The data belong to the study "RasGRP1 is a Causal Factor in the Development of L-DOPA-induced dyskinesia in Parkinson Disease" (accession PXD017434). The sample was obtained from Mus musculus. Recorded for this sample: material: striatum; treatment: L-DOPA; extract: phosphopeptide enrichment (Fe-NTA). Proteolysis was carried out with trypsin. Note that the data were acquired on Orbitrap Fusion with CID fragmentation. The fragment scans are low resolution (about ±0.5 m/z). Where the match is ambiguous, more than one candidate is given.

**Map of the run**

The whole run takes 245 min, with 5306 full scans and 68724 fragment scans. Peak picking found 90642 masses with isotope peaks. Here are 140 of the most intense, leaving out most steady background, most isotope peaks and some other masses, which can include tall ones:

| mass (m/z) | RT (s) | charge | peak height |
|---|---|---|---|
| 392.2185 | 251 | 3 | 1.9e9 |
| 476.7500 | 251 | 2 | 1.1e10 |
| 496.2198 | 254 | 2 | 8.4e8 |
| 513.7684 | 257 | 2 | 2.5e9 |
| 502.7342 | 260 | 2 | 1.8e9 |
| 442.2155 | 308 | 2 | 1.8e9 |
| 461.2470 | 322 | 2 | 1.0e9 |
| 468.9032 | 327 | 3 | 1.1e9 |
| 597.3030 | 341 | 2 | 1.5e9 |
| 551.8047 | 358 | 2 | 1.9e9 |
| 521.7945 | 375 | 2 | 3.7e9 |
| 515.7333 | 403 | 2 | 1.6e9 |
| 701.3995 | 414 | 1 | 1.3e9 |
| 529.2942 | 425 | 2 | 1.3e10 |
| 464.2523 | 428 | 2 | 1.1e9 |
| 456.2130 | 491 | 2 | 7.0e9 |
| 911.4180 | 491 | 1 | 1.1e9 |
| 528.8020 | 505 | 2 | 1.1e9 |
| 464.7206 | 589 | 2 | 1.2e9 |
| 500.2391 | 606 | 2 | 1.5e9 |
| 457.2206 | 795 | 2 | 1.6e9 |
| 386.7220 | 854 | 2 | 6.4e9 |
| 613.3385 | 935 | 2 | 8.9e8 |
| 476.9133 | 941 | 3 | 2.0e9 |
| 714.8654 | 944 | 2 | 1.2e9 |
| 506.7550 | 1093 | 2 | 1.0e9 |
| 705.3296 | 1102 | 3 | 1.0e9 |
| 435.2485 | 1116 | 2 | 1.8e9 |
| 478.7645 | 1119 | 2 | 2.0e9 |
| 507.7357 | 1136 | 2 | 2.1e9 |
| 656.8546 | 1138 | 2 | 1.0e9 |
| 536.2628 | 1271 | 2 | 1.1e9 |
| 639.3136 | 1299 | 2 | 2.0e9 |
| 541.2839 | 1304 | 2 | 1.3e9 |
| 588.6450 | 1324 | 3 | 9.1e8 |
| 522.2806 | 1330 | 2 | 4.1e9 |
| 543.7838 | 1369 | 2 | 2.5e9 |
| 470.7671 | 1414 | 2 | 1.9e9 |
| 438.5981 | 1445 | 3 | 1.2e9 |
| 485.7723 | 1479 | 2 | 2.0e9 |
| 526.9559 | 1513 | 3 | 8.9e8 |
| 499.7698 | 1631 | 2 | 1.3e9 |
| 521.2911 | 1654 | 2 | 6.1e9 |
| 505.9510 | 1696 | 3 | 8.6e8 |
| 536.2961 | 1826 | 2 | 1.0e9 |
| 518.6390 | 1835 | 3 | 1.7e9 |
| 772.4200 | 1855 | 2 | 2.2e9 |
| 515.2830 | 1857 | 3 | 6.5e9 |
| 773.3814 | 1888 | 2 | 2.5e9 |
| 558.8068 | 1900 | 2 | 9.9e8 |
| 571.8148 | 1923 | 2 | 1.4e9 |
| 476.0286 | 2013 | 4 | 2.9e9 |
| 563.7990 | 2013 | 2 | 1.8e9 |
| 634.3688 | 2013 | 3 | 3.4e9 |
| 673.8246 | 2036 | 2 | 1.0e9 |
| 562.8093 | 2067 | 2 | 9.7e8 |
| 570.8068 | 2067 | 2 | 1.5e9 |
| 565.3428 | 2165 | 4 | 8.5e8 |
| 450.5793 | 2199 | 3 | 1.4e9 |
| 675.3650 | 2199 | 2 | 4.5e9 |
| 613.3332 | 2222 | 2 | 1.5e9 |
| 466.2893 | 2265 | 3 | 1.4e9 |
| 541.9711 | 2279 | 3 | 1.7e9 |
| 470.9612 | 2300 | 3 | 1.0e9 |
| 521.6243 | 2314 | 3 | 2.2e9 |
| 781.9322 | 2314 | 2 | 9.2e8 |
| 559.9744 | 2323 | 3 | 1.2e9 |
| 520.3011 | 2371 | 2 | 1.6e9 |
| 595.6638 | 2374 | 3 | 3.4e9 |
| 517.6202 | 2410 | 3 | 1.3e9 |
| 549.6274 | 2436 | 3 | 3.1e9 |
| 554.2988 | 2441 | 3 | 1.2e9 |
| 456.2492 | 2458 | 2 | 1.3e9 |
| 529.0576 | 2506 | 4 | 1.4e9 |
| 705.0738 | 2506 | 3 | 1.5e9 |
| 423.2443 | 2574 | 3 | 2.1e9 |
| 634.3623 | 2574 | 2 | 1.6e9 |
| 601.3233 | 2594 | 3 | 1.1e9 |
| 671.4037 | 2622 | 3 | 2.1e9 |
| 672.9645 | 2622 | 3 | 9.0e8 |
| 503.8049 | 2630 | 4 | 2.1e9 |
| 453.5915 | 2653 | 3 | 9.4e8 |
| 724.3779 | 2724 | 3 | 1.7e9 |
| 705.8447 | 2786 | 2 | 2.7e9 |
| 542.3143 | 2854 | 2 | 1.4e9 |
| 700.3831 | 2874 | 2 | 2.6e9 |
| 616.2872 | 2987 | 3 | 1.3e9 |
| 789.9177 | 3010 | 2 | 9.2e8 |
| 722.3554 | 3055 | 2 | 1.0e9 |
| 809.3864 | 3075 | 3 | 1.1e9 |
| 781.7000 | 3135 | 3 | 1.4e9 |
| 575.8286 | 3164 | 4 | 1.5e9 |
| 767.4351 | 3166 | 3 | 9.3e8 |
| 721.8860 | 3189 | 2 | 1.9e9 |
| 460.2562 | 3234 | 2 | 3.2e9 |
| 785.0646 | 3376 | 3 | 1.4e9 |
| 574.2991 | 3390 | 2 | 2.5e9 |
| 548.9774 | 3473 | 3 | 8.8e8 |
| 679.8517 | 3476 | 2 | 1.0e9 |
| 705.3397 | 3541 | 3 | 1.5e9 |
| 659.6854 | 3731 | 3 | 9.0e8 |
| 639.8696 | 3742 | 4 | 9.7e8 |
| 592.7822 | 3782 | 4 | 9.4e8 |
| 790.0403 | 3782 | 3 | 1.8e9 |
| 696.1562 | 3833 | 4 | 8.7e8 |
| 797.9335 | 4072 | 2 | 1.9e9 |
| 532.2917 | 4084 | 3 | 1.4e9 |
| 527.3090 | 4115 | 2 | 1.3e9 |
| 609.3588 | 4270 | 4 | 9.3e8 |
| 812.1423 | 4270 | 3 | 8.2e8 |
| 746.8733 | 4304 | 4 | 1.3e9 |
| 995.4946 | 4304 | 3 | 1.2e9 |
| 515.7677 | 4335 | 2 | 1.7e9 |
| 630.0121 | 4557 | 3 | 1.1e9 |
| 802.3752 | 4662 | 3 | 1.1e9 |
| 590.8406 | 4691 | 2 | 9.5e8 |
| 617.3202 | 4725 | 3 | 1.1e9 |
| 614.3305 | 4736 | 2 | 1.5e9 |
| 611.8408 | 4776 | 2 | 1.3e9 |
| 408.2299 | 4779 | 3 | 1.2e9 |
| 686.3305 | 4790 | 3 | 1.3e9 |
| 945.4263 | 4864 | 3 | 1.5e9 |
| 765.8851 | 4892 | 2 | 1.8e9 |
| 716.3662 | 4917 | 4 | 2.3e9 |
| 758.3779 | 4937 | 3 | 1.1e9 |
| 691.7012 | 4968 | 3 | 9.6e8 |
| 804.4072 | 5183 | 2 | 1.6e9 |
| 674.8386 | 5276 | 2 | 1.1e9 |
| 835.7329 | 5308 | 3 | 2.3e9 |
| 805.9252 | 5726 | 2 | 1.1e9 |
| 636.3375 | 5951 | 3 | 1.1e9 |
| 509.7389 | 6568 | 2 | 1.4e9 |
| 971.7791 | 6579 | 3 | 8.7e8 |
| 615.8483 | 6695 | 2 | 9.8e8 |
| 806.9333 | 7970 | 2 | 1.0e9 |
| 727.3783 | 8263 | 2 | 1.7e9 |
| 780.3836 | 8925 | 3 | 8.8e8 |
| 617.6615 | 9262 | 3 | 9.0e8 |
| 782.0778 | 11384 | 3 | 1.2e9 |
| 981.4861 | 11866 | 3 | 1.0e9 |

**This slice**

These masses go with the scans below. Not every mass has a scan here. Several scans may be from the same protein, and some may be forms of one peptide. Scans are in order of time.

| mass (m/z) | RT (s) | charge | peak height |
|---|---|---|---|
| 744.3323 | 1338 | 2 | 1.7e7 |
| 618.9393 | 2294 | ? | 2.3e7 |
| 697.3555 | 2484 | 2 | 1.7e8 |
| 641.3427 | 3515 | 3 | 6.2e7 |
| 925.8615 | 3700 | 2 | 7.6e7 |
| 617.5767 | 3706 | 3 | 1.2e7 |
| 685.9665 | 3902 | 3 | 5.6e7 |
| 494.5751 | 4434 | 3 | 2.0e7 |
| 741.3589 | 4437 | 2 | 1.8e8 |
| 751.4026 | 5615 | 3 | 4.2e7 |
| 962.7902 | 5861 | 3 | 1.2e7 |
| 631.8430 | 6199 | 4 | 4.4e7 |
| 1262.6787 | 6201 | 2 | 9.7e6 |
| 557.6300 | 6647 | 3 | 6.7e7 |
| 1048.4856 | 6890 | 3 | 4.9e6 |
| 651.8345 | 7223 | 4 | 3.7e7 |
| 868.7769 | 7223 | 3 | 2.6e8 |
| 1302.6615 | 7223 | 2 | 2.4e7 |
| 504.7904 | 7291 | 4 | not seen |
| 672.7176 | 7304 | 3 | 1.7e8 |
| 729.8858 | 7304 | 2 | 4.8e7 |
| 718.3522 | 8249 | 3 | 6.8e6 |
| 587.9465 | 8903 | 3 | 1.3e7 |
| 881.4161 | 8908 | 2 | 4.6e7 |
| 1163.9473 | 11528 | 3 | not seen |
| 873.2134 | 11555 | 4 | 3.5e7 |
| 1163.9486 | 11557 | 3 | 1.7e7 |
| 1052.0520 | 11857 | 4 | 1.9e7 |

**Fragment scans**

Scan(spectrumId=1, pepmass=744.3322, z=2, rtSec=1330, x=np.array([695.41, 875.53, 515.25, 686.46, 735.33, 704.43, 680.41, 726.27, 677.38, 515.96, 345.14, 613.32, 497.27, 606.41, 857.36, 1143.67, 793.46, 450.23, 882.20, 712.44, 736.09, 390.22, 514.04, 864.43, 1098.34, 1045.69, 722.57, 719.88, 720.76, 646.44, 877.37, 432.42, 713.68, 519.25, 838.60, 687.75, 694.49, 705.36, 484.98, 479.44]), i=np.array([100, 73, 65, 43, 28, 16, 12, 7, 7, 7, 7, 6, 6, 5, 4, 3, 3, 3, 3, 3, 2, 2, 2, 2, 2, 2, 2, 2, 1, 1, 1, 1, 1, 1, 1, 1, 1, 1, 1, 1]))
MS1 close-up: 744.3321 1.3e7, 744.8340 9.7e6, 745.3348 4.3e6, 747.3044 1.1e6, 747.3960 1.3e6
Best hit: (+229.16)-DST(+79.97)PTASESQR, strong, 95%
Fragment ions:
695.41: precursor-H3PO4²⁺
875.53: y8
515.25: b3-H3PO4
735.33: precursor-H2O²⁺
677.38: y6
345.14: b1
613.32: b3
606.41: y5
857.36: y8-H2O
1143.67: y10
793.46: b5-H2O
390.22: y3
864.43: b6-H2O
1045.69: y10-H3PO4

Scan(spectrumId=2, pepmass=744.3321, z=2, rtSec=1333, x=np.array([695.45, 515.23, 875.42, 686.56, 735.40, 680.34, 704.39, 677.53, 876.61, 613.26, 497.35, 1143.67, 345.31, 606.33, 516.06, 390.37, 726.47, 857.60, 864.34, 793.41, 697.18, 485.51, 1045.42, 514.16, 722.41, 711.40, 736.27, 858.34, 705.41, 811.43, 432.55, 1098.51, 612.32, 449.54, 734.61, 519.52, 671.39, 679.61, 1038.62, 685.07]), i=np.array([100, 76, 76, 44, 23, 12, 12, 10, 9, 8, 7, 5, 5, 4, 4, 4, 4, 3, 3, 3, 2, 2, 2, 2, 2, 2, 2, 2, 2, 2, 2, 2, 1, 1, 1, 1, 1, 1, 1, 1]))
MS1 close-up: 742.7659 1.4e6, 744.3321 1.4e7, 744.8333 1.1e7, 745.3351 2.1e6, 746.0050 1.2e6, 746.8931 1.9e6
Same precursor as scan 1 and at about the same time. Recurring here: that scan's b1, b3, y3, y5, y6, y8 and y10.
Best hit: (+229.16)-DST(+79.97)PTASESQR, strong, 90% / (+229.16)-DS(+79.97)TPTASESQR, very weak, 5%
Fragment ions (top candidate):
695.45: precursor-H3PO4²⁺
515.23: b3-H3PO4
875.42: y8
735.40: precursor-H2O²⁺
677.53: y6
876.61: y8 M+1
613.26: b3
1143.67: y10
345.31: b1
606.33: y5
516.06: b3-H3PO4 M+1
390.37: y3
857.60: y8-H2O
864.34: b6-H2O
793.41: b5-H2O
1045.42: y10-H3PO4
612.32: b4-H3PO4

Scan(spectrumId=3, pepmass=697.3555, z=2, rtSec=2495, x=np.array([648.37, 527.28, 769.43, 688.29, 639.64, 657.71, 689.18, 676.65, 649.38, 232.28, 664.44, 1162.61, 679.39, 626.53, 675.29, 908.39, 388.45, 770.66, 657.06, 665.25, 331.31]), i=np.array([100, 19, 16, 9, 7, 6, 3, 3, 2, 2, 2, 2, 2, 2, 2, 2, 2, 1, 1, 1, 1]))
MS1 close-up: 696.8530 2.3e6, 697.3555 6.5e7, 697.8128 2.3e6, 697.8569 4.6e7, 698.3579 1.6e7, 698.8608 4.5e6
Best hit: (+229.16)-GTPSQS(+79.97)PVVGR, moderate, 80% / (+229.16)-GTPS(+79.97)QSPVVGR, very weak, 10%
Fragment ions (top candidate):
648.37: precursor-H3PO4²⁺
527.28: y5
769.43: b6-H3PO4
688.29: precursor-H2O²⁺
676.65: y6-H2O
232.28: y2
1162.61: b9
331.31: y3

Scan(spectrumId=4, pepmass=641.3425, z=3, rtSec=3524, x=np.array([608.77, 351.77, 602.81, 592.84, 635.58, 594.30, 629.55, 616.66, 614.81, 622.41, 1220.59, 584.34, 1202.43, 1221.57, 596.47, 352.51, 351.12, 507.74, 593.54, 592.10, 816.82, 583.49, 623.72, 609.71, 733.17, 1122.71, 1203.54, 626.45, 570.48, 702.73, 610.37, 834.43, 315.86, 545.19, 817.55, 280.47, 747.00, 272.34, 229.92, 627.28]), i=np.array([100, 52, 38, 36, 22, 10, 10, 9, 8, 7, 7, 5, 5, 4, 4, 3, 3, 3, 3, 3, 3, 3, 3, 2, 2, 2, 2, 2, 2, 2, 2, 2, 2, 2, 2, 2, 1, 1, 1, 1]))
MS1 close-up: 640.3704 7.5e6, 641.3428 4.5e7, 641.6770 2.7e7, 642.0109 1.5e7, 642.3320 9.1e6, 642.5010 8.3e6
Best hit: (+229.16)-K(+229.16)DPSQTS(+79.97)PLGTPR, moderate, 80% / (+229.16)-K(+229.16)DPSQTSPLGT(+79.97)PR, very weak, 5% / anything else, very weak, 15%
Fragment ions (top candidate):
608.77: precursor-H3PO4³⁺
351.77: b2²⁺
592.84: b7-H3PO4²⁺
635.58: precursor-H2O³⁺
622.41: y6-H2O
1220.59: y11
1221.57: y11 M+1
507.74: b5²⁺
1122.71: y11-H3PO4

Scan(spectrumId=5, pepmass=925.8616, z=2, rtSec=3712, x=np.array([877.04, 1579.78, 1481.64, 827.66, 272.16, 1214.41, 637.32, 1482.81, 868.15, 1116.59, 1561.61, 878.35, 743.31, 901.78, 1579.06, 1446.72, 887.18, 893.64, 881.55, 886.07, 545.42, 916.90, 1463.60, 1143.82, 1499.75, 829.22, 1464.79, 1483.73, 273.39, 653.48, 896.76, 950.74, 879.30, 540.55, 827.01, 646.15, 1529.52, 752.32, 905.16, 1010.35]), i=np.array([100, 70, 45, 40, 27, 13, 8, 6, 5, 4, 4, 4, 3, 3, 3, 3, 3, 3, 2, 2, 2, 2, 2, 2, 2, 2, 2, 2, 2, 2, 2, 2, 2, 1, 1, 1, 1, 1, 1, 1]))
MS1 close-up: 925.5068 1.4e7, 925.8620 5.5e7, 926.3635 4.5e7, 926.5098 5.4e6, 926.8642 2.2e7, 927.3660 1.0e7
Best hit: (+229.16)-GEEES(+79.97)EEDSYDPR, very strong, 99%
Fragment ions:
877.04: precursor-H3PO4²⁺
1579.78: b11
1481.64: b11-H3PO4
272.16: y2
1214.41: b8
637.32: y5
1482.81: b11-H3PO4 M+1
1116.59: b8-H3PO4
1561.61: b11-H2O
743.31: b5-H3PO4
1446.72: b10-H2O
881.55: y7
545.42: b3
916.90: precursor-H2O²⁺

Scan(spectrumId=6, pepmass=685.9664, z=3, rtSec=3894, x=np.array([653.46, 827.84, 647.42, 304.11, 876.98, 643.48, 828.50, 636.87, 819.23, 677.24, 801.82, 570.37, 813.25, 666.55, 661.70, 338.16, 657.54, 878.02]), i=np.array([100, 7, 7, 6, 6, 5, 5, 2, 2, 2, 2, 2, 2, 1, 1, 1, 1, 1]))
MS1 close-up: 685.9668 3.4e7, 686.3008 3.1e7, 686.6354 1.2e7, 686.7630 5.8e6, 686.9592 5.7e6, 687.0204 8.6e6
Best hit: (+229.16)-YYGVSS(+79.97)RDAAEEDER, very weak, 30% / (+229.16)-YYGVS(+79.97)SRDAAEEDER, very weak, 30% / anything else, weak, 40%
Fragment ions (top candidate):
653.46: precursor-H3PO4³⁺
827.84: b13-H3PO4²⁺
304.11: y2
876.98: b13²⁺

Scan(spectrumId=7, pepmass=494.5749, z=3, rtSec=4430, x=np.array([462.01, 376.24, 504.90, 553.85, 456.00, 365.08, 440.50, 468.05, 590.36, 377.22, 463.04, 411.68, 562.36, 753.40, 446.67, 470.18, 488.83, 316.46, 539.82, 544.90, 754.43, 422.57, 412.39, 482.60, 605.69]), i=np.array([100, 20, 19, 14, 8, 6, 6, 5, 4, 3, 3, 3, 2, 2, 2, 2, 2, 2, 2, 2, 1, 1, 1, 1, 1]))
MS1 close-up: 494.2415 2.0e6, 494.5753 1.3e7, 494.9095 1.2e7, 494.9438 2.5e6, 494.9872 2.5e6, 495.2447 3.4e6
Best hit: (+229.16)-MASAYS(+79.97)GEK(+229.16), very strong, 99%
Fragment ions:
462.01: precursor-H3PO4³⁺
376.24: y1
504.90: b8-H3PO4²⁺
553.85: b8²⁺
365.08: y4²⁺
440.50: b7-H3PO4²⁺
590.36: b4
411.68: b6-H3PO4²⁺
562.36: y3
753.40: b5
446.67: y5²⁺
754.43: b5 M+1

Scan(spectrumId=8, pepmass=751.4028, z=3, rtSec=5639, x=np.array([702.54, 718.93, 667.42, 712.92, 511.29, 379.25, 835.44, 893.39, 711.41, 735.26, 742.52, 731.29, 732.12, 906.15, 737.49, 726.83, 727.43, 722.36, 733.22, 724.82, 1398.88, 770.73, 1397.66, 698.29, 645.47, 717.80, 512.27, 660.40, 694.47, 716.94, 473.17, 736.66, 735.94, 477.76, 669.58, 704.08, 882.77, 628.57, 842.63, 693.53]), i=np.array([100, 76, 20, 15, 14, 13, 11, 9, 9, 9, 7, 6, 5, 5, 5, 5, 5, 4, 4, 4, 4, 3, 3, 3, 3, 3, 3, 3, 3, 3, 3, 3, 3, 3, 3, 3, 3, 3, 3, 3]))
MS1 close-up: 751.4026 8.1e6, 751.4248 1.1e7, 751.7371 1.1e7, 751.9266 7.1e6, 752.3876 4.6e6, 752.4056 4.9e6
Best hit: (+229.16)-TK(+229.16)S(+79.97)PAEEELTPSAVVR, moderate, 80% / (+229.16)-TK(+229.16)SPAEEELT(+79.97)PSAVVR, very weak, 5% / anything else, very weak, 15%
Fragment ions (top candidate):
718.93: precursor-H3PO4³⁺
379.25: b3-H3PO4²⁺
711.41: y7-H2O
1397.66: y13
660.40: a2
628.57: y6
842.63: y8

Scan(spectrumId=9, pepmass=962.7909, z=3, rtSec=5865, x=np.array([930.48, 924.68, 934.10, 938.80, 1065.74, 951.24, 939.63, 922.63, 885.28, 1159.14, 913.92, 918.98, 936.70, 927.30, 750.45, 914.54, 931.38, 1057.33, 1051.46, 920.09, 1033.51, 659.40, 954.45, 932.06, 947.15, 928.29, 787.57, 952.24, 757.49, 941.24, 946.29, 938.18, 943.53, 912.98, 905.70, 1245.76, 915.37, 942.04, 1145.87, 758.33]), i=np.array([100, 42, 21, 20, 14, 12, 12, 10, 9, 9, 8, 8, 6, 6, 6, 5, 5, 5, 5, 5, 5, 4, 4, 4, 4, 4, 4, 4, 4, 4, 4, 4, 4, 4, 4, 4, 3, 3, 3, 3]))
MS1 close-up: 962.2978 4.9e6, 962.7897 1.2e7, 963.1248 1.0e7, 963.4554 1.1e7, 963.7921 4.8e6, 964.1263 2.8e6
Best hit: (+229.16)-S(+79.97)SSADFGTFSTSQSHQTASTVSK(+229.16), very weak, 35% / (+229.16)-SSS(+79.97)ADFGTFSTSQSHQTASTVSK(+229.16), very weak, 25% / (+229.16)-SS(+79.97)SADFGTFSTSQSHQTASTVSK(+229.16), very weak, 25% / anything else, very weak, 15%
Fragment ions (top candidate):
930.48: precursor-H3PO4³⁺
934.10: b16-H3PO4²⁺
1065.74: y18²⁺
922.63: y7
918.98: b15²⁺
750.45: y5
659.40: b5-H3PO4
757.49: b5
912.98: y15²⁺
1245.76: y22²⁺

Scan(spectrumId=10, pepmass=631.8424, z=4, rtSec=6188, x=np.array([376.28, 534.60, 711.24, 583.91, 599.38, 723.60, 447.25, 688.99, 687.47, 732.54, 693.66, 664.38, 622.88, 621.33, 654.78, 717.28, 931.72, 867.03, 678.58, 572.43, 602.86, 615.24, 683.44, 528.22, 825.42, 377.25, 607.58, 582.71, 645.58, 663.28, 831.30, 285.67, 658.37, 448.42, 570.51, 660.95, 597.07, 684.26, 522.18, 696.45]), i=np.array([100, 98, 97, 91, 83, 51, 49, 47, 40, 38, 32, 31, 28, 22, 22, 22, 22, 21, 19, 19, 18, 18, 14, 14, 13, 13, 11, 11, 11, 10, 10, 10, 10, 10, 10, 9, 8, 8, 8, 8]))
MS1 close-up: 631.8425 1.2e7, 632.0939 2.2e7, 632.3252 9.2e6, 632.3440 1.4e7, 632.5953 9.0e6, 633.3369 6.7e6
Best hit: (+229.16)-SLS(+79.97)DPK(+229.16)PLSPTAEESAK(+229.16), weak, 50% / (+229.16)-S(+79.97)LSDPK(+229.16)PLSPTAEESAK(+229.16), weak, 40% / (+229.16)-SLSDPK(+229.16)PLS(+79.97)PTAEESAK(+229.16), very weak, 5%
Fragment ions (top candidate):
376.28: y1
534.60: y3 or b6-H3PO4²⁺
711.24: b5-H3PO4
723.60: b9-H2O²⁺
447.25: y2
688.99: b8²⁺
732.54: b9²⁺
931.72: b13²⁺
867.03: b12²⁺
683.44: b9-H3PO4²⁺
377.25: y1 M+1
607.58: precursor-H3PO4⁴⁺
663.28: y4
448.42: y2 M+1

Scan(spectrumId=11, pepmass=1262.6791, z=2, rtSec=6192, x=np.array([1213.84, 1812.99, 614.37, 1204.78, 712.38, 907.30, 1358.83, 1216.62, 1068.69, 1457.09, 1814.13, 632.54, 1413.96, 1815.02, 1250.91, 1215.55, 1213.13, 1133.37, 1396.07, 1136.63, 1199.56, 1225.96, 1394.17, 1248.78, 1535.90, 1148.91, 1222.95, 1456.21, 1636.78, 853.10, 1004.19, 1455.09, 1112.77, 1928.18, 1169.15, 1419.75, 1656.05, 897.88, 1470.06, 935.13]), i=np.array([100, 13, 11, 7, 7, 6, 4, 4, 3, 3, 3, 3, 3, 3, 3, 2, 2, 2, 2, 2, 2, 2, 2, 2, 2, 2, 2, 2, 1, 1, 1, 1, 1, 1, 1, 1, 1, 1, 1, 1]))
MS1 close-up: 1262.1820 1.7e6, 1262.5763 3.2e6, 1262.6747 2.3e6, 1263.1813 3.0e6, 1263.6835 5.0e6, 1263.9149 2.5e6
Best hit: (+229.16)-S(+79.97)LSDPK(+229.16)PLSPTAEESAK(+229.16), moderate, 65% / (+229.16)-SLS(+79.97)DPK(+229.16)PLSPTAEESAK(+229.16), very weak, 25%
Fragment ions (top candidate):
1213.84: precursor-H3PO4²⁺
1812.99: y13
614.37: b4-H3PO4
712.38: b4
907.30: y13²⁺
1068.69: b6-H3PO4
1814.13: y13 M+1

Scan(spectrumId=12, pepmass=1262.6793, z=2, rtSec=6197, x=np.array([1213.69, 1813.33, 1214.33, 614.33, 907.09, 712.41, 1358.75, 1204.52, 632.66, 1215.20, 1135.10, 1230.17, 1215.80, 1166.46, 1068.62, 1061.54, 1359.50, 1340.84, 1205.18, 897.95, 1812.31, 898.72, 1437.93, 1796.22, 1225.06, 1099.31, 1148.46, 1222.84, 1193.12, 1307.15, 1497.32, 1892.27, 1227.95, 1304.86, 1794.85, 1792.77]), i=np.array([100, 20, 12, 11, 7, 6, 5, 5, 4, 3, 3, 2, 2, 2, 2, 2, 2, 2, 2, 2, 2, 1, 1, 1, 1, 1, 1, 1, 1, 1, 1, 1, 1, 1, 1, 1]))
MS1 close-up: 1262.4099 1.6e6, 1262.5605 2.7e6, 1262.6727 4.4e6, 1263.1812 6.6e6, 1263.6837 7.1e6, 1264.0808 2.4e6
Best hit: (+229.16)-S(+79.97)LSDPK(+229.16)PLSPTAEESAK(+229.16), weak, 60% / (+229.16)-SLS(+79.97)DPK(+229.16)PLSPTAEESAK(+229.16), very weak, 25%
Fragment ions (top candidate):
1213.69: precursor-H3PO4²⁺
1813.33: y13
614.33: b4-H3PO4
907.09: y13²⁺
712.41: b4
1068.62: b6-H3PO4

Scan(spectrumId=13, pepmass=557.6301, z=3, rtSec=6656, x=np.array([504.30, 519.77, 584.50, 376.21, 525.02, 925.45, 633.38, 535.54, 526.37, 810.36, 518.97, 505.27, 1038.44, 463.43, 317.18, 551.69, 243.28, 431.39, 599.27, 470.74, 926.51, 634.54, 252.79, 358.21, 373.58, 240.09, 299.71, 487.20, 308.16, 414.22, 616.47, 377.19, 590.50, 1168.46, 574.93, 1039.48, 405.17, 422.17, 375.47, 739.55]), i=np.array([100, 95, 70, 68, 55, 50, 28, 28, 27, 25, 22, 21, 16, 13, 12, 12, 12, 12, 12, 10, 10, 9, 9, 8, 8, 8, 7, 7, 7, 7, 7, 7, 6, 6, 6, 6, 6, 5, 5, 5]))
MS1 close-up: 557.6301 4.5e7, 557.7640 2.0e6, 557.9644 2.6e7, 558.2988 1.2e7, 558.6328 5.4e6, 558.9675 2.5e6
Best hit: (+229.16)-QTS(+79.97)LADLEQK(+229.16), weak, 60% / (+229.16)-QT(+79.97)SLADLEQK(+229.16), weak, 40%
Fragment ions (top candidate):
504.30: y2
519.77: b7²⁺
584.50: b8²⁺
376.21: y1
525.02: precursor-H3PO4³⁺
925.45: b6
633.38: y3
535.54: b8-H3PO4²⁺
810.36: b5
505.27: y2 M+1
1038.44: b7
463.43: b6²⁺
317.18: y3²⁺
551.69: precursor-H2O³⁺
431.39: y5²⁺
599.27: b9-H3PO4²⁺
470.74: b7-H3PO4²⁺
926.51: b6 M+1
634.54: y3 M+1
252.79: y2²⁺
358.21: b1
487.20: y2-NH3
414.22: b6-H3PO4²⁺
616.47: y3-NH3
377.19: y1 M+1
1039.48: b7 M+1
422.17: y5-H2O²⁺

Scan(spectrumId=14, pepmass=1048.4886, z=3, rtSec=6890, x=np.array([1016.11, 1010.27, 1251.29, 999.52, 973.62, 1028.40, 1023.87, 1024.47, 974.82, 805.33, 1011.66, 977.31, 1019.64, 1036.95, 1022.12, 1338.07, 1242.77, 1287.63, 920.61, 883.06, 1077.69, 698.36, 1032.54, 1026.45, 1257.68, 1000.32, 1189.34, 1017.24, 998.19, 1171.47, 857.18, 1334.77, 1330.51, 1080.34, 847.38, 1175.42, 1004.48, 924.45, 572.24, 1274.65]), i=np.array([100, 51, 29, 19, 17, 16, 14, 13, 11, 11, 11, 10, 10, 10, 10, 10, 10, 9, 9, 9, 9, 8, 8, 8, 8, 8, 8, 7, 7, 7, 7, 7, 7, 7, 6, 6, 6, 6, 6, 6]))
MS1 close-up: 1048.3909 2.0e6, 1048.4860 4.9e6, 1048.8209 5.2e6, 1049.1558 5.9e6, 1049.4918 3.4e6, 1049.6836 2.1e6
Best hit: (+229.16)-SSVSQSPAPTYPSDS(+79.97)HYTSLEQNVPR, very weak, 30% / (+229.16)-SSVSQSPAPTYPSDSHYTS(+79.97)LEQNVPR, very weak, 30% / (+229.16)-SSVSQSPAPTYPS(+79.97)DSHYTSLEQNVPR, very weak, 20% / (+229.16)-SSVSQSPAPTYPSDSHYT(+79.97)SLEQNVPR, very weak, 5% / anything else, very weak, 15%
Fragment ions (top candidate):
1016.11: precursor-H3PO4³⁺
973.62: b8
1028.40: y17-H2O²⁺
974.82: b8 M+1
805.33: b6
1036.95: y18-H3PO4²⁺
1338.07: b23-H3PO4²⁺
920.61: b16-H3PO4²⁺
1026.45: y9-NH3
1171.47: b10
1334.77: b11
924.45: y8-H2O
572.24: b4-H2O

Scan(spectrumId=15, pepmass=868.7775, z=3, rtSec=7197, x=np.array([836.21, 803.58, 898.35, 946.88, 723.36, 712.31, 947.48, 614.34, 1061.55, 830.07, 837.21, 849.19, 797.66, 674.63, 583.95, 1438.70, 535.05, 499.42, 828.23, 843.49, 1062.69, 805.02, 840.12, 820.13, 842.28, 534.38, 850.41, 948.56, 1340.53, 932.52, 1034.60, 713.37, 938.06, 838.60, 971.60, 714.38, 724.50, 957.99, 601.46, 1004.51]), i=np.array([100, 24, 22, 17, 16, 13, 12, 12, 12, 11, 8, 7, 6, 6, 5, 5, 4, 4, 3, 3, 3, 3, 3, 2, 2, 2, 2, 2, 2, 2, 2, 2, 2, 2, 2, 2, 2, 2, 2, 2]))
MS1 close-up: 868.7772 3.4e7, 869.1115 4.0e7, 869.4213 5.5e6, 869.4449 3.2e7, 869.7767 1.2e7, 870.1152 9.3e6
Best hit: (+229.16)-S(+79.97)LSDPK(+229.16)PLS(+79.97)PTAEESAK(+229.16), weak, 55% / (+229.16)-SLS(+79.97)DPK(+229.16)PLS(+79.97)PTAEESAK(+229.16), weak, 40%
Fragment ions (top candidate):
836.21: precursor-H3PO4³⁺
946.88: y13²⁺
723.36: b9-H3PO4²⁺
712.31: b4
614.34: b4-H3PO4
1061.55: y8
1438.70: y11
535.05: b6-H3PO4²⁺
499.42: b3-H3PO4
1062.69: y8 M+1
534.38: y3
713.37: b4 M+1
938.06: y13-H2O²⁺
971.60: b13²⁺

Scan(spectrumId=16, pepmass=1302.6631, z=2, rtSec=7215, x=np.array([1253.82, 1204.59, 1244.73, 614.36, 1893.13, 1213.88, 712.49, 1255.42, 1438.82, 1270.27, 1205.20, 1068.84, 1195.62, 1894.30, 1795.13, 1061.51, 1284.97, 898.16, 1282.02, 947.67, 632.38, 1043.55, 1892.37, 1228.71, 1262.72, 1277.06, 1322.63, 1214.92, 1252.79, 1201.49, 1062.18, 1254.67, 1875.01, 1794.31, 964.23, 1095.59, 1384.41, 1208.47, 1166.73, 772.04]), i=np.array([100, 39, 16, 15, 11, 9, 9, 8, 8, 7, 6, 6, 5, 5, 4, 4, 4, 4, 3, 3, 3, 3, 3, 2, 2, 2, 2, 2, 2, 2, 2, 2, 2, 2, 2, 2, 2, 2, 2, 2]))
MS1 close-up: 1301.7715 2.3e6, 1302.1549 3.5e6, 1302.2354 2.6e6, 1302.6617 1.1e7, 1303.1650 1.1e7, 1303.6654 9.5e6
Best hit: (+229.16)-SLS(+79.97)DPK(+229.16)PLS(+79.97)PTAEESAK(+229.16), moderate, 65% / (+229.16)-S(+79.97)LSDPK(+229.16)PLS(+79.97)PTAEESAK(+229.16), very weak, 20% / anything else, very weak, 15%
Fragment ions (top candidate):
1253.82: precursor-H3PO4²⁺
614.36: b4-H3PO4
1893.13: y13
712.49: b4
1438.82: y11
1068.84: b6-H3PO4
1894.30: y13 M+1
1061.51: y8
1043.55: y8-H2O
1228.71: y9
1875.01: y13-H2O
1095.59: y16-H3PO4²⁺
1166.73: b6
772.04: b10-H3PO4²⁺

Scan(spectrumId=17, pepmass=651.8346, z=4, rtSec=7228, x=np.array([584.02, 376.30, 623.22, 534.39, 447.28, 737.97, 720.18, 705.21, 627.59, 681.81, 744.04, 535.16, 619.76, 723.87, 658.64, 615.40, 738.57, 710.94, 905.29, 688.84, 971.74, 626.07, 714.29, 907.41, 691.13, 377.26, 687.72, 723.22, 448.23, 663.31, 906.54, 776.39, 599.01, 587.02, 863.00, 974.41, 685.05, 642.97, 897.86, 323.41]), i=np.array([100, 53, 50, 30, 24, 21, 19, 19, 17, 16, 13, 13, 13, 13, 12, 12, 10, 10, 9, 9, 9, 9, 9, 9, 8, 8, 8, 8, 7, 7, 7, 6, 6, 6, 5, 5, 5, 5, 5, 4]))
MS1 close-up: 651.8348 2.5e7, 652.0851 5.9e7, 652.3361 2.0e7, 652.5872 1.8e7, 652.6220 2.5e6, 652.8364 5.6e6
Best hit: (+229.16)-SLS(+79.97)DPK(+229.16)PLS(+79.97)PTAEESAK(+229.16), weak, 55% / (+229.16)-S(+79.97)LSDPK(+229.16)PLS(+79.97)PTAEESAK(+229.16), very weak, 35%
Fragment ions (top candidate):
584.02: b6²⁺
376.30: y1
534.39: y3
447.28: y2
627.59: precursor-H3PO4⁴⁺
723.87: b9-H3PO4²⁺
710.94: y11-H2O²⁺
688.84: b8²⁺
971.74: b13²⁺
907.41: b12²⁺
377.26: y1 M+1
448.23: y2 M+1
663.31: y4

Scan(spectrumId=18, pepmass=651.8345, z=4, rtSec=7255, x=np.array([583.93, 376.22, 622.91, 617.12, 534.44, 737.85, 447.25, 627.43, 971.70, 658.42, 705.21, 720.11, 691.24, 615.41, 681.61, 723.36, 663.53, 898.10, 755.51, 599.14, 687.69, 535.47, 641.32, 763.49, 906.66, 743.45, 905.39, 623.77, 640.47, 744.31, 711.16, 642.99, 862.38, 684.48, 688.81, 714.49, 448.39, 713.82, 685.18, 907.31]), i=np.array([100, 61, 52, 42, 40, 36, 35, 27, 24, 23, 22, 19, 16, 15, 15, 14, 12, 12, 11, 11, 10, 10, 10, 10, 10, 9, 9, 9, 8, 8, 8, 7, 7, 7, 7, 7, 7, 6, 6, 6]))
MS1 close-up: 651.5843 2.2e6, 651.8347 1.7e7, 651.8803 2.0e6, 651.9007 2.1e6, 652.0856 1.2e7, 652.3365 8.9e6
Best hit: (+229.16)-SLS(+79.97)DPK(+229.16)PLS(+79.97)PTAEESAK(+229.16), weak, 55% / (+229.16)-S(+79.97)LSDPK(+229.16)PLS(+79.97)PTAEESAK(+229.16), very weak, 35%
Fragment ions (top candidate):
583.93: b6²⁺
376.22: y1
534.44: y3
447.25: y2
627.43: precursor-H3PO4⁴⁺
971.70: b13²⁺
720.11: y11²⁺
723.36: b9-H3PO4²⁺
663.53: y4
898.10: b12-H2O²⁺ or y13-H3PO4²⁺
535.47: y3 M+1
763.49: b9-H2O²⁺ or y16³⁺
862.38: b11-H2O²⁺
684.48: a4
448.39: y2 M+1
907.31: b12²⁺

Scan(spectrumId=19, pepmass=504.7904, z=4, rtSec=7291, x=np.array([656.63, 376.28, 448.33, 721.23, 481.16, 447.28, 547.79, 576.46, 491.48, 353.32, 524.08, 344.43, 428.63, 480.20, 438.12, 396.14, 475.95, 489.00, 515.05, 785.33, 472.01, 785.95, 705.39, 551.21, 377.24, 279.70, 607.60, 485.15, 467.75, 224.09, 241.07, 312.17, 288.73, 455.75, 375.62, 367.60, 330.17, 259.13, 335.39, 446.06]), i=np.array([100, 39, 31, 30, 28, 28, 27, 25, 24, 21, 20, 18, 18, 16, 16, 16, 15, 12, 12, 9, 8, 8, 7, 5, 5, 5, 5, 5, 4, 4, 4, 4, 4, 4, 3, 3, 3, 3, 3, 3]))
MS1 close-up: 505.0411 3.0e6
Best hit: (+229.16)-ISK(+229.16)FS(+79.97)PIEEAK(+229.16), strong, 95%
Fragment ions:
656.63: b7²⁺
376.28: y1
721.23: b8²⁺
447.28: y2
576.46: y3
353.32: y4²⁺
705.39: y4
377.24: y1 M+1
607.60: b7-H3PO4²⁺
288.73: y3²⁺

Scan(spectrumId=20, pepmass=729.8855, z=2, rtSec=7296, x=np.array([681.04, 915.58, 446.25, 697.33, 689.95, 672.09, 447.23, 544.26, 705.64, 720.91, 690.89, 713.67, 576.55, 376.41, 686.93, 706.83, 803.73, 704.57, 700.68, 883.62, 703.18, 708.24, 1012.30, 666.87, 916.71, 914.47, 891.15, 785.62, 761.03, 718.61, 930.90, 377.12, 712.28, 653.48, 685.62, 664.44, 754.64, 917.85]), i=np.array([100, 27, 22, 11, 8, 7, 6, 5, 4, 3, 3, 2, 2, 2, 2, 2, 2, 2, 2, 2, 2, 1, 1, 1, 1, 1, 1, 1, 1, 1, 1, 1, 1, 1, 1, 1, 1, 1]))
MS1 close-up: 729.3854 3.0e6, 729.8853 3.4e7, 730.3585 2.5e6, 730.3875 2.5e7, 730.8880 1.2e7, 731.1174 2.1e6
Against scan 19, the neutral mass is about 557.38 Da lighter. Recurring here: scan 19's y1, y3 and y4.
Best hit: (+229.16)-FS(+79.97)PIEEAK(+229.16), very strong, 99%
Fragment ions:
681.04: precursor-H3PO4²⁺
915.58: y6
446.25: b2-H3PO4
544.26: b2
705.64: y4
720.91: precursor-H2O²⁺
576.55: y3
376.41: y1
706.83: y4 M+1
916.71: y6 M+1
914.47: b6-H3PO4

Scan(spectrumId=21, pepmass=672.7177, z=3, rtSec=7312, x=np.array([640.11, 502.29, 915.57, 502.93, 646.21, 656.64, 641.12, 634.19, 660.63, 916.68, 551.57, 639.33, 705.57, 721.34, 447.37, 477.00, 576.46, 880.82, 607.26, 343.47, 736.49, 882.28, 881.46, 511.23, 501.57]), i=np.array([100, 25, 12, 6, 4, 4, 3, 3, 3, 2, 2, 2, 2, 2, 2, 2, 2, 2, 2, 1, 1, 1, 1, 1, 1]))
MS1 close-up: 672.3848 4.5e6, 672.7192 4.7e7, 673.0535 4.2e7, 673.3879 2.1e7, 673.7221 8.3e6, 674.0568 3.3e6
Best hit: (+229.16)-ISK(+229.16)FS(+79.97)PIEEAK(+229.16), weak, 55% / (+229.16)-IS(+79.97)K(+229.16)FSPIEEAK(+229.16), weak, 40%
Fragment ions (top candidate):
640.11: precursor-H3PO4³⁺
502.29: b5-H3PO4²⁺
915.57: y6
656.64: b7²⁺
705.57: y4

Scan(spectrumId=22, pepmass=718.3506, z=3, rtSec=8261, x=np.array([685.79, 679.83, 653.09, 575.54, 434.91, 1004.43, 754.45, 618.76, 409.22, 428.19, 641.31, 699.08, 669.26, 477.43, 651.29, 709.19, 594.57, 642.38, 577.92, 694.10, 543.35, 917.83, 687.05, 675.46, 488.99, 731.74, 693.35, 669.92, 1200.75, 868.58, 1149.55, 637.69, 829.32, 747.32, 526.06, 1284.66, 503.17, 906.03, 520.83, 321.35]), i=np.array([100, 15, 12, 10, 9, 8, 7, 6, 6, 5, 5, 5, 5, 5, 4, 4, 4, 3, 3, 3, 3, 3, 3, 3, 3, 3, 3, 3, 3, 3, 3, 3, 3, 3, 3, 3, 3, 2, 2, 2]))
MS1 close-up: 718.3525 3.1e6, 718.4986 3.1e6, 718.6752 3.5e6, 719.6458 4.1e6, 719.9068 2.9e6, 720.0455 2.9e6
Best hit: (+229.16)-SPQVLYSPVS(+79.97)PLS(+79.97)PHR, strong, 90%
Fragment ions:
685.79: precursor-H3PO4³⁺
575.54: y9²⁺
434.91: y11-H3PO4³⁺
1004.43: b7
754.45: b5
618.76: y10²⁺
409.22: y3
428.19: y7-H3PO4²⁺
641.31: b4
651.29: y11-H3PO4²⁺
675.46: b10-H2O²⁺
1200.75: b9
1149.55: y9

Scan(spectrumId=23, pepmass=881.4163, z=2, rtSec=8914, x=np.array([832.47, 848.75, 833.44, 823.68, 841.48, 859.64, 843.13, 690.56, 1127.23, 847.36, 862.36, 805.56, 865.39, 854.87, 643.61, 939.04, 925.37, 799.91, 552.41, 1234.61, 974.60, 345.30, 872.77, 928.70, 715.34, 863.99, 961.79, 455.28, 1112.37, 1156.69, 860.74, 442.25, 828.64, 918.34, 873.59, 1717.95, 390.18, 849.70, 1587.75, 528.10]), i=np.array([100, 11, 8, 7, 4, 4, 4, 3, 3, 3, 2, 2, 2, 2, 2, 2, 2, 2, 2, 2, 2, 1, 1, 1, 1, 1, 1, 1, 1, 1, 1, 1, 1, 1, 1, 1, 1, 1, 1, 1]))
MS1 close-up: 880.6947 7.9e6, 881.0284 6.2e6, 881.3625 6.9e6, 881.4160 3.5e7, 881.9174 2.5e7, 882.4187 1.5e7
Best hit: (+229.16)-DYLS(+79.97)DSELNQLR, weak, 60% / (+229.16)-DYLSDS(+79.97)ELNQLR, weak, 40%
Fragment ions (top candidate):
832.47: precursor-H3PO4²⁺
841.48: y7-H2O
859.64: y7
690.56: b4-H3PO4
805.56: b5-H3PO4
1156.69: y10-H3PO4
860.74: y7 M+1

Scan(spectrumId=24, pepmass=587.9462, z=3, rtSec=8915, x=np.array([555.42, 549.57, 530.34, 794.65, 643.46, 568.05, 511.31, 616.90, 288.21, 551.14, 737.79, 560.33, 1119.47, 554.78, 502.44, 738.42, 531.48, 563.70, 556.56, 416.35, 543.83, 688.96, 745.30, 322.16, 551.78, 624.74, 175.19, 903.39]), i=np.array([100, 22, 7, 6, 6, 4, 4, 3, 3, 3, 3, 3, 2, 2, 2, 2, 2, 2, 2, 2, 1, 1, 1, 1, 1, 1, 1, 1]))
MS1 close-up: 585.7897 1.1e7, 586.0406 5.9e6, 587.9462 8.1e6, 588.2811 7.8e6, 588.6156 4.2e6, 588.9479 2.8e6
Best hit: (+229.16)-DYLS(+79.97)DSELNQLR, strong, 90% / (+229.16)-DYLSDS(+79.97)ELNQLR, very weak, 10%
Fragment ions (top candidate):
555.42: precursor-H3PO4³⁺
530.34: y4
794.65: b11²⁺
643.46: y5
568.05: b8-H3PO4²⁺
511.31: b7-H3PO4²⁺
616.90: b8²⁺
288.21: y2
551.14: b7-H2O²⁺
737.79: b10²⁺
560.33: b7²⁺
1119.47: b7
531.48: y4 M+1
175.19: y1
903.39: b5

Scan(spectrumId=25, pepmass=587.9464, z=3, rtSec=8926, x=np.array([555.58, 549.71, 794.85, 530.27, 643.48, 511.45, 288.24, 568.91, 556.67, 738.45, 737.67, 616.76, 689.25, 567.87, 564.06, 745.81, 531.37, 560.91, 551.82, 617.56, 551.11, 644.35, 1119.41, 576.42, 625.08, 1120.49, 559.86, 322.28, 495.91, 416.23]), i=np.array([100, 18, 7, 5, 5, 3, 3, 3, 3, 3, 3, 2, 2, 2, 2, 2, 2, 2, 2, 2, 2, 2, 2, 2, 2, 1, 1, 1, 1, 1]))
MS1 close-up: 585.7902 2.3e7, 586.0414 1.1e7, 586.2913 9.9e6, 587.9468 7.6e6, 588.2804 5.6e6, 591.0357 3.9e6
Same precursor as scan 24 and at about the same time. Recurring here: scan 24's b7, b8²⁺, b10²⁺, b11²⁺, y2, y4 and y5.
Best hit: (+229.16)-DYLS(+79.97)DSELNQLR, weak, 60% / (+229.16)-DYLSDS(+79.97)ELNQLR, very weak, 20% / (+229.16)-DY(+79.97)LSDSELNQLR, very weak, 10%
Fragment ions (top candidate):
555.58: precursor-H3PO4³⁺
794.85: b11²⁺
530.27: y4
643.48: y5
511.45: b7-H3PO4²⁺
288.24: y2
737.67: b10²⁺
616.76: b8²⁺
689.25: b10-H3PO4²⁺
567.87: b8-H3PO4²⁺
531.37: y4 M+1
644.35: y5 M+1
1119.41: b7
1120.49: b7 M+1

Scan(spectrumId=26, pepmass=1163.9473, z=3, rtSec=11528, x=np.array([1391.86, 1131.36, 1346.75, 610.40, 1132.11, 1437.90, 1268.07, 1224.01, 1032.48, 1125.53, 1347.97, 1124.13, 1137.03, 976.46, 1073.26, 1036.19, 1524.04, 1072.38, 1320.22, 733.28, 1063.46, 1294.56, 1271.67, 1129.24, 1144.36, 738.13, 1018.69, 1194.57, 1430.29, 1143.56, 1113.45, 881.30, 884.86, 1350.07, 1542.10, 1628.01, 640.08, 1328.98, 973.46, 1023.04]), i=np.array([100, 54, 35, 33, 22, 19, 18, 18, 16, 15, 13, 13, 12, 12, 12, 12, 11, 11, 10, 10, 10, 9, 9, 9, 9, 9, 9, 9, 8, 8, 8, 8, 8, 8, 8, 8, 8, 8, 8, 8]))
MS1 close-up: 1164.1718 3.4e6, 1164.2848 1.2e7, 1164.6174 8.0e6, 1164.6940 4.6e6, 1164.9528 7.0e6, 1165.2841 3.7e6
Best hit: (+229.16)-TLPS(+79.97)PPPEEAHLPLAGQVPSQLYAASLLQR, strong, 85% / anything else, very weak, 15%
Fragment ions:
1391.86: y26²⁺
1131.36: precursor-H3PO4³⁺
1346.75: y12
610.40: b4-H3PO4
1437.90: b25²⁺
1524.04: y28²⁺
1072.38: b19-H3PO4²⁺ or b18²⁺
733.28: b11²⁺
1294.56: y24²⁺
1023.04: b17²⁺

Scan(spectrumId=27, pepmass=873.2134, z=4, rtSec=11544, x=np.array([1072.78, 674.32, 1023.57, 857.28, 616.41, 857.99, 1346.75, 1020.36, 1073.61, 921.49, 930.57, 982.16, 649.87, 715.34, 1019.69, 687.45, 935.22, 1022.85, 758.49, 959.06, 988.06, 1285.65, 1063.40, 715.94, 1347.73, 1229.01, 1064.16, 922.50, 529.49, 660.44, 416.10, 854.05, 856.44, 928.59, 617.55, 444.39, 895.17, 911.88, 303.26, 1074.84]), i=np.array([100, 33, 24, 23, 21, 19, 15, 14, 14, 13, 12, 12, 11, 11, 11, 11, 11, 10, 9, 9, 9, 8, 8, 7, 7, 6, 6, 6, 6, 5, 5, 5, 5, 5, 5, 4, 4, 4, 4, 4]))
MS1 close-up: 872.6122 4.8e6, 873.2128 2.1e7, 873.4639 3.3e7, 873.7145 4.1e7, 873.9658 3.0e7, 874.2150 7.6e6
Best hit: (+229.16)-TLPS(+79.97)PPPEEAHLPLAGQVPSQLYAASLLQR, very strong, 98%
Fragment ions:
1072.78: b18²⁺
674.32: y12²⁺
616.41: y5
1346.75: y12
921.49: y8
930.57: b15²⁺
687.45: y6
758.49: y7
959.06: b16²⁺
1347.73: y12 M+1
922.50: y8 M+1
529.49: y4
617.55: y5 M+1
444.39: b2
895.17: b14²⁺

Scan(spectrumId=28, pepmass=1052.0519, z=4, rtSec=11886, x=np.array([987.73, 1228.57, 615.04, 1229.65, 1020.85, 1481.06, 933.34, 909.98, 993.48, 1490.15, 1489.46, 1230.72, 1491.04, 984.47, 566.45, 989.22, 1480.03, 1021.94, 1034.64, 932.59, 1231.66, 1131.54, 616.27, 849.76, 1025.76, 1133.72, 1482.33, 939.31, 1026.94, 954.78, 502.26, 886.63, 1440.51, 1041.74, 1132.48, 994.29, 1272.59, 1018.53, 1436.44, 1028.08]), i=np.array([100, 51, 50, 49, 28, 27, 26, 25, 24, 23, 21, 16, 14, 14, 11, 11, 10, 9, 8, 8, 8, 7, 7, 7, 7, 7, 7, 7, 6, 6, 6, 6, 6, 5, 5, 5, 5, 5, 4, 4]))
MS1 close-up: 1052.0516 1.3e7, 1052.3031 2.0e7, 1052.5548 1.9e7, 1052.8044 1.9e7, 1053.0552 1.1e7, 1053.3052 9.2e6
Best hit: (+229.16)-ISK(+229.16)FS(+79.97)PIEEAK(+229.16)DVESDLASYPPPTVSSSLTSR, weak, 40% / (+229.16)-ISK(+229.16)FSPIEEAK(+229.16)DVES(+79.97)DLASYPPPTVSSSLTSR, very weak, 25% / (+229.16)-ISK(+229.16)FSPIEEAK(+229.16)DVESDLAS(+79.97)YPPPTVSSSLTSR, very weak, 10% / (+229.16)-IS(+79.97)K(+229.16)FSPIEEAK(+229.16)DVESDLASYPPPTVSSSLTSR, very weak, 10% / anything else, very weak, 15%
Fragment ions (top candidate):
1228.57: y12
615.04: y12²⁺
1229.65: y12 M+1
1481.06: b20-NH3²⁺
909.98: b18³⁺
993.48: b20³⁺
1489.46: b20²⁺
566.45: y11²⁺
1034.64: y10
1131.54: y11
502.26: b5-H3PO4²⁺
1132.48: y11 M+1

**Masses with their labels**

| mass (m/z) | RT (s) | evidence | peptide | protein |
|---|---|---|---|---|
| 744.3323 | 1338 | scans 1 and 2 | (+229.16)-DST(+79.97)PTASESQR | Bsn |
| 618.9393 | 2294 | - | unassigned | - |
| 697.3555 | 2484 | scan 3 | (+229.16)-GTPSQS(+79.97)PVVGR (site uncertain) | Agfg1 |
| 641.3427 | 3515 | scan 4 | (+229.16)-K(+229.16)DPSQTS(+79.97)PLGTPR (site uncertain) | Plekha6 |
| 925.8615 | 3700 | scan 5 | (+229.16)-GEEES(+79.97)EEDSYDPR | Bsn |
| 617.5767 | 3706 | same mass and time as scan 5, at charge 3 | (+229.16)-GEEES(+79.97)EEDSYDPR | Bsn |
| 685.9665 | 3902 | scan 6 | (+229.16)-YYGVSS(+79.97)RDAAEEDER (only a guess) | Bsn, if the peptide is right |
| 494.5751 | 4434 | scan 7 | (+229.16)-MASAYS(+79.97)GEK(+229.16) | Bsn |
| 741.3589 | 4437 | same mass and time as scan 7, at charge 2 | (+229.16)-MASAYS(+79.97)GEK(+229.16) | Bsn |
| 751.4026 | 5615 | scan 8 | (+229.16)-TK(+229.16)S(+79.97)PAEEELTPSAVVR (site uncertain) | Plekha6 |
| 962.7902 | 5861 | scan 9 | (+229.16)-S(+79.97)SSADFGTFSTSQSHQTASTVSK(+229.16) (site uncertain) | Agfg1 |
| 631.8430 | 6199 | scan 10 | (+229.16)-SLS(+79.97)DPK(+229.16)PLSPTAEESAK(+229.16) (site uncertain) | Bsn |
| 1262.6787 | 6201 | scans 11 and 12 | (+229.16)-S(+79.97)LSDPK(+229.16)PLSPTAEESAK(+229.16) (site uncertain) | Bsn |
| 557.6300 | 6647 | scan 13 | (+229.16)-QTS(+79.97)LADLEQK(+229.16) (site uncertain) | Bsn |
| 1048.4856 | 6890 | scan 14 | (+229.16)-SSVSQSPAPTYPSDS(+79.97)HYTSLEQNVPR (site uncertain) | Bsn |
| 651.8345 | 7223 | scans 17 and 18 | (+229.16)-SLS(+79.97)DPK(+229.16)PLS(+79.97)PTAEESAK(+229.16) (site uncertain) | Bsn |
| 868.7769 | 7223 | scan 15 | (+229.16)-S(+79.97)LSDPK(+229.16)PLS(+79.97)PTAEESAK(+229.16) (site uncertain) | Bsn |
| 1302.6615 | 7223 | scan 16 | (+229.16)-SLS(+79.97)DPK(+229.16)PLS(+79.97)PTAEESAK(+229.16) (site uncertain) | Bsn |
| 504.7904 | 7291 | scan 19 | (+229.16)-ISK(+229.16)FS(+79.97)PIEEAK(+229.16) | Bsn |
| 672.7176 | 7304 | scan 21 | (+229.16)-ISK(+229.16)FS(+79.97)PIEEAK(+229.16) (site uncertain) | Bsn |
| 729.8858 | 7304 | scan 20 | (+229.16)-FS(+79.97)PIEEAK(+229.16) | Bsn |
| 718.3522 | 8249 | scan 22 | (+229.16)-SPQVLYSPVS(+79.97)PLS(+79.97)PHR | Bsn |
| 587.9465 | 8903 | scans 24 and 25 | (+229.16)-DYLS(+79.97)DSELNQLR (site uncertain) | Bsn |
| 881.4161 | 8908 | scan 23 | (+229.16)-DYLS(+79.97)DSELNQLR (site uncertain) | Bsn |
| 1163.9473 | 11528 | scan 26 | (+229.16)-TLPS(+79.97)PPPEEAHLPLAGQVPSQLYAASLLQR | Bsn |
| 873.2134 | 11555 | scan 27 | (+229.16)-TLPS(+79.97)PPPEEAHLPLAGQVPSQLYAASLLQR | Bsn |
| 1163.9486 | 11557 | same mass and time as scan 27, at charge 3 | (+229.16)-TLPS(+79.97)PPPEEAHLPLAGQVPSQLYAASLLQR | Bsn |
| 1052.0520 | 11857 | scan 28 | (+229.16)-ISK(+229.16)FS(+79.97)PIEEAK(+229.16)DVESDLASYPPPTVSSSLTSR (site uncertain) | Bsn |

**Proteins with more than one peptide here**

- Scans 1, 2, 5, 7, 10, 11, 12, 13, 14, 15, 16, 17, 18, 19, 20, 21, 22, 23, 24, 25, 26, 27 and 28: 12 peptides of Protein bassoon (Bsn, O88737). These scans cover residues 2799-2814, 2858-2874, 2905-2934, 3019-3030, 3156-3165, 3213-3238, 3252-3262, 3297-3309, 3378-3409 and 3455-3463 of its 3942 residues. Scan 6 may belong here too.
- Scans 3 and 9: 2 peptides of Arf-GAP domain and FG repeat-containing protein 1 (Agfg1, Q8K2K6). These scans cover residues 176-186 and 291-313 of its 561 residues.
- Scans 4 and 8: 2 peptides of Pleckstrin homology domain-containing family A member 6 (Plekha6, Q7TQG1). These scans cover residues 858-870 and 899-914 of its 1173 residues.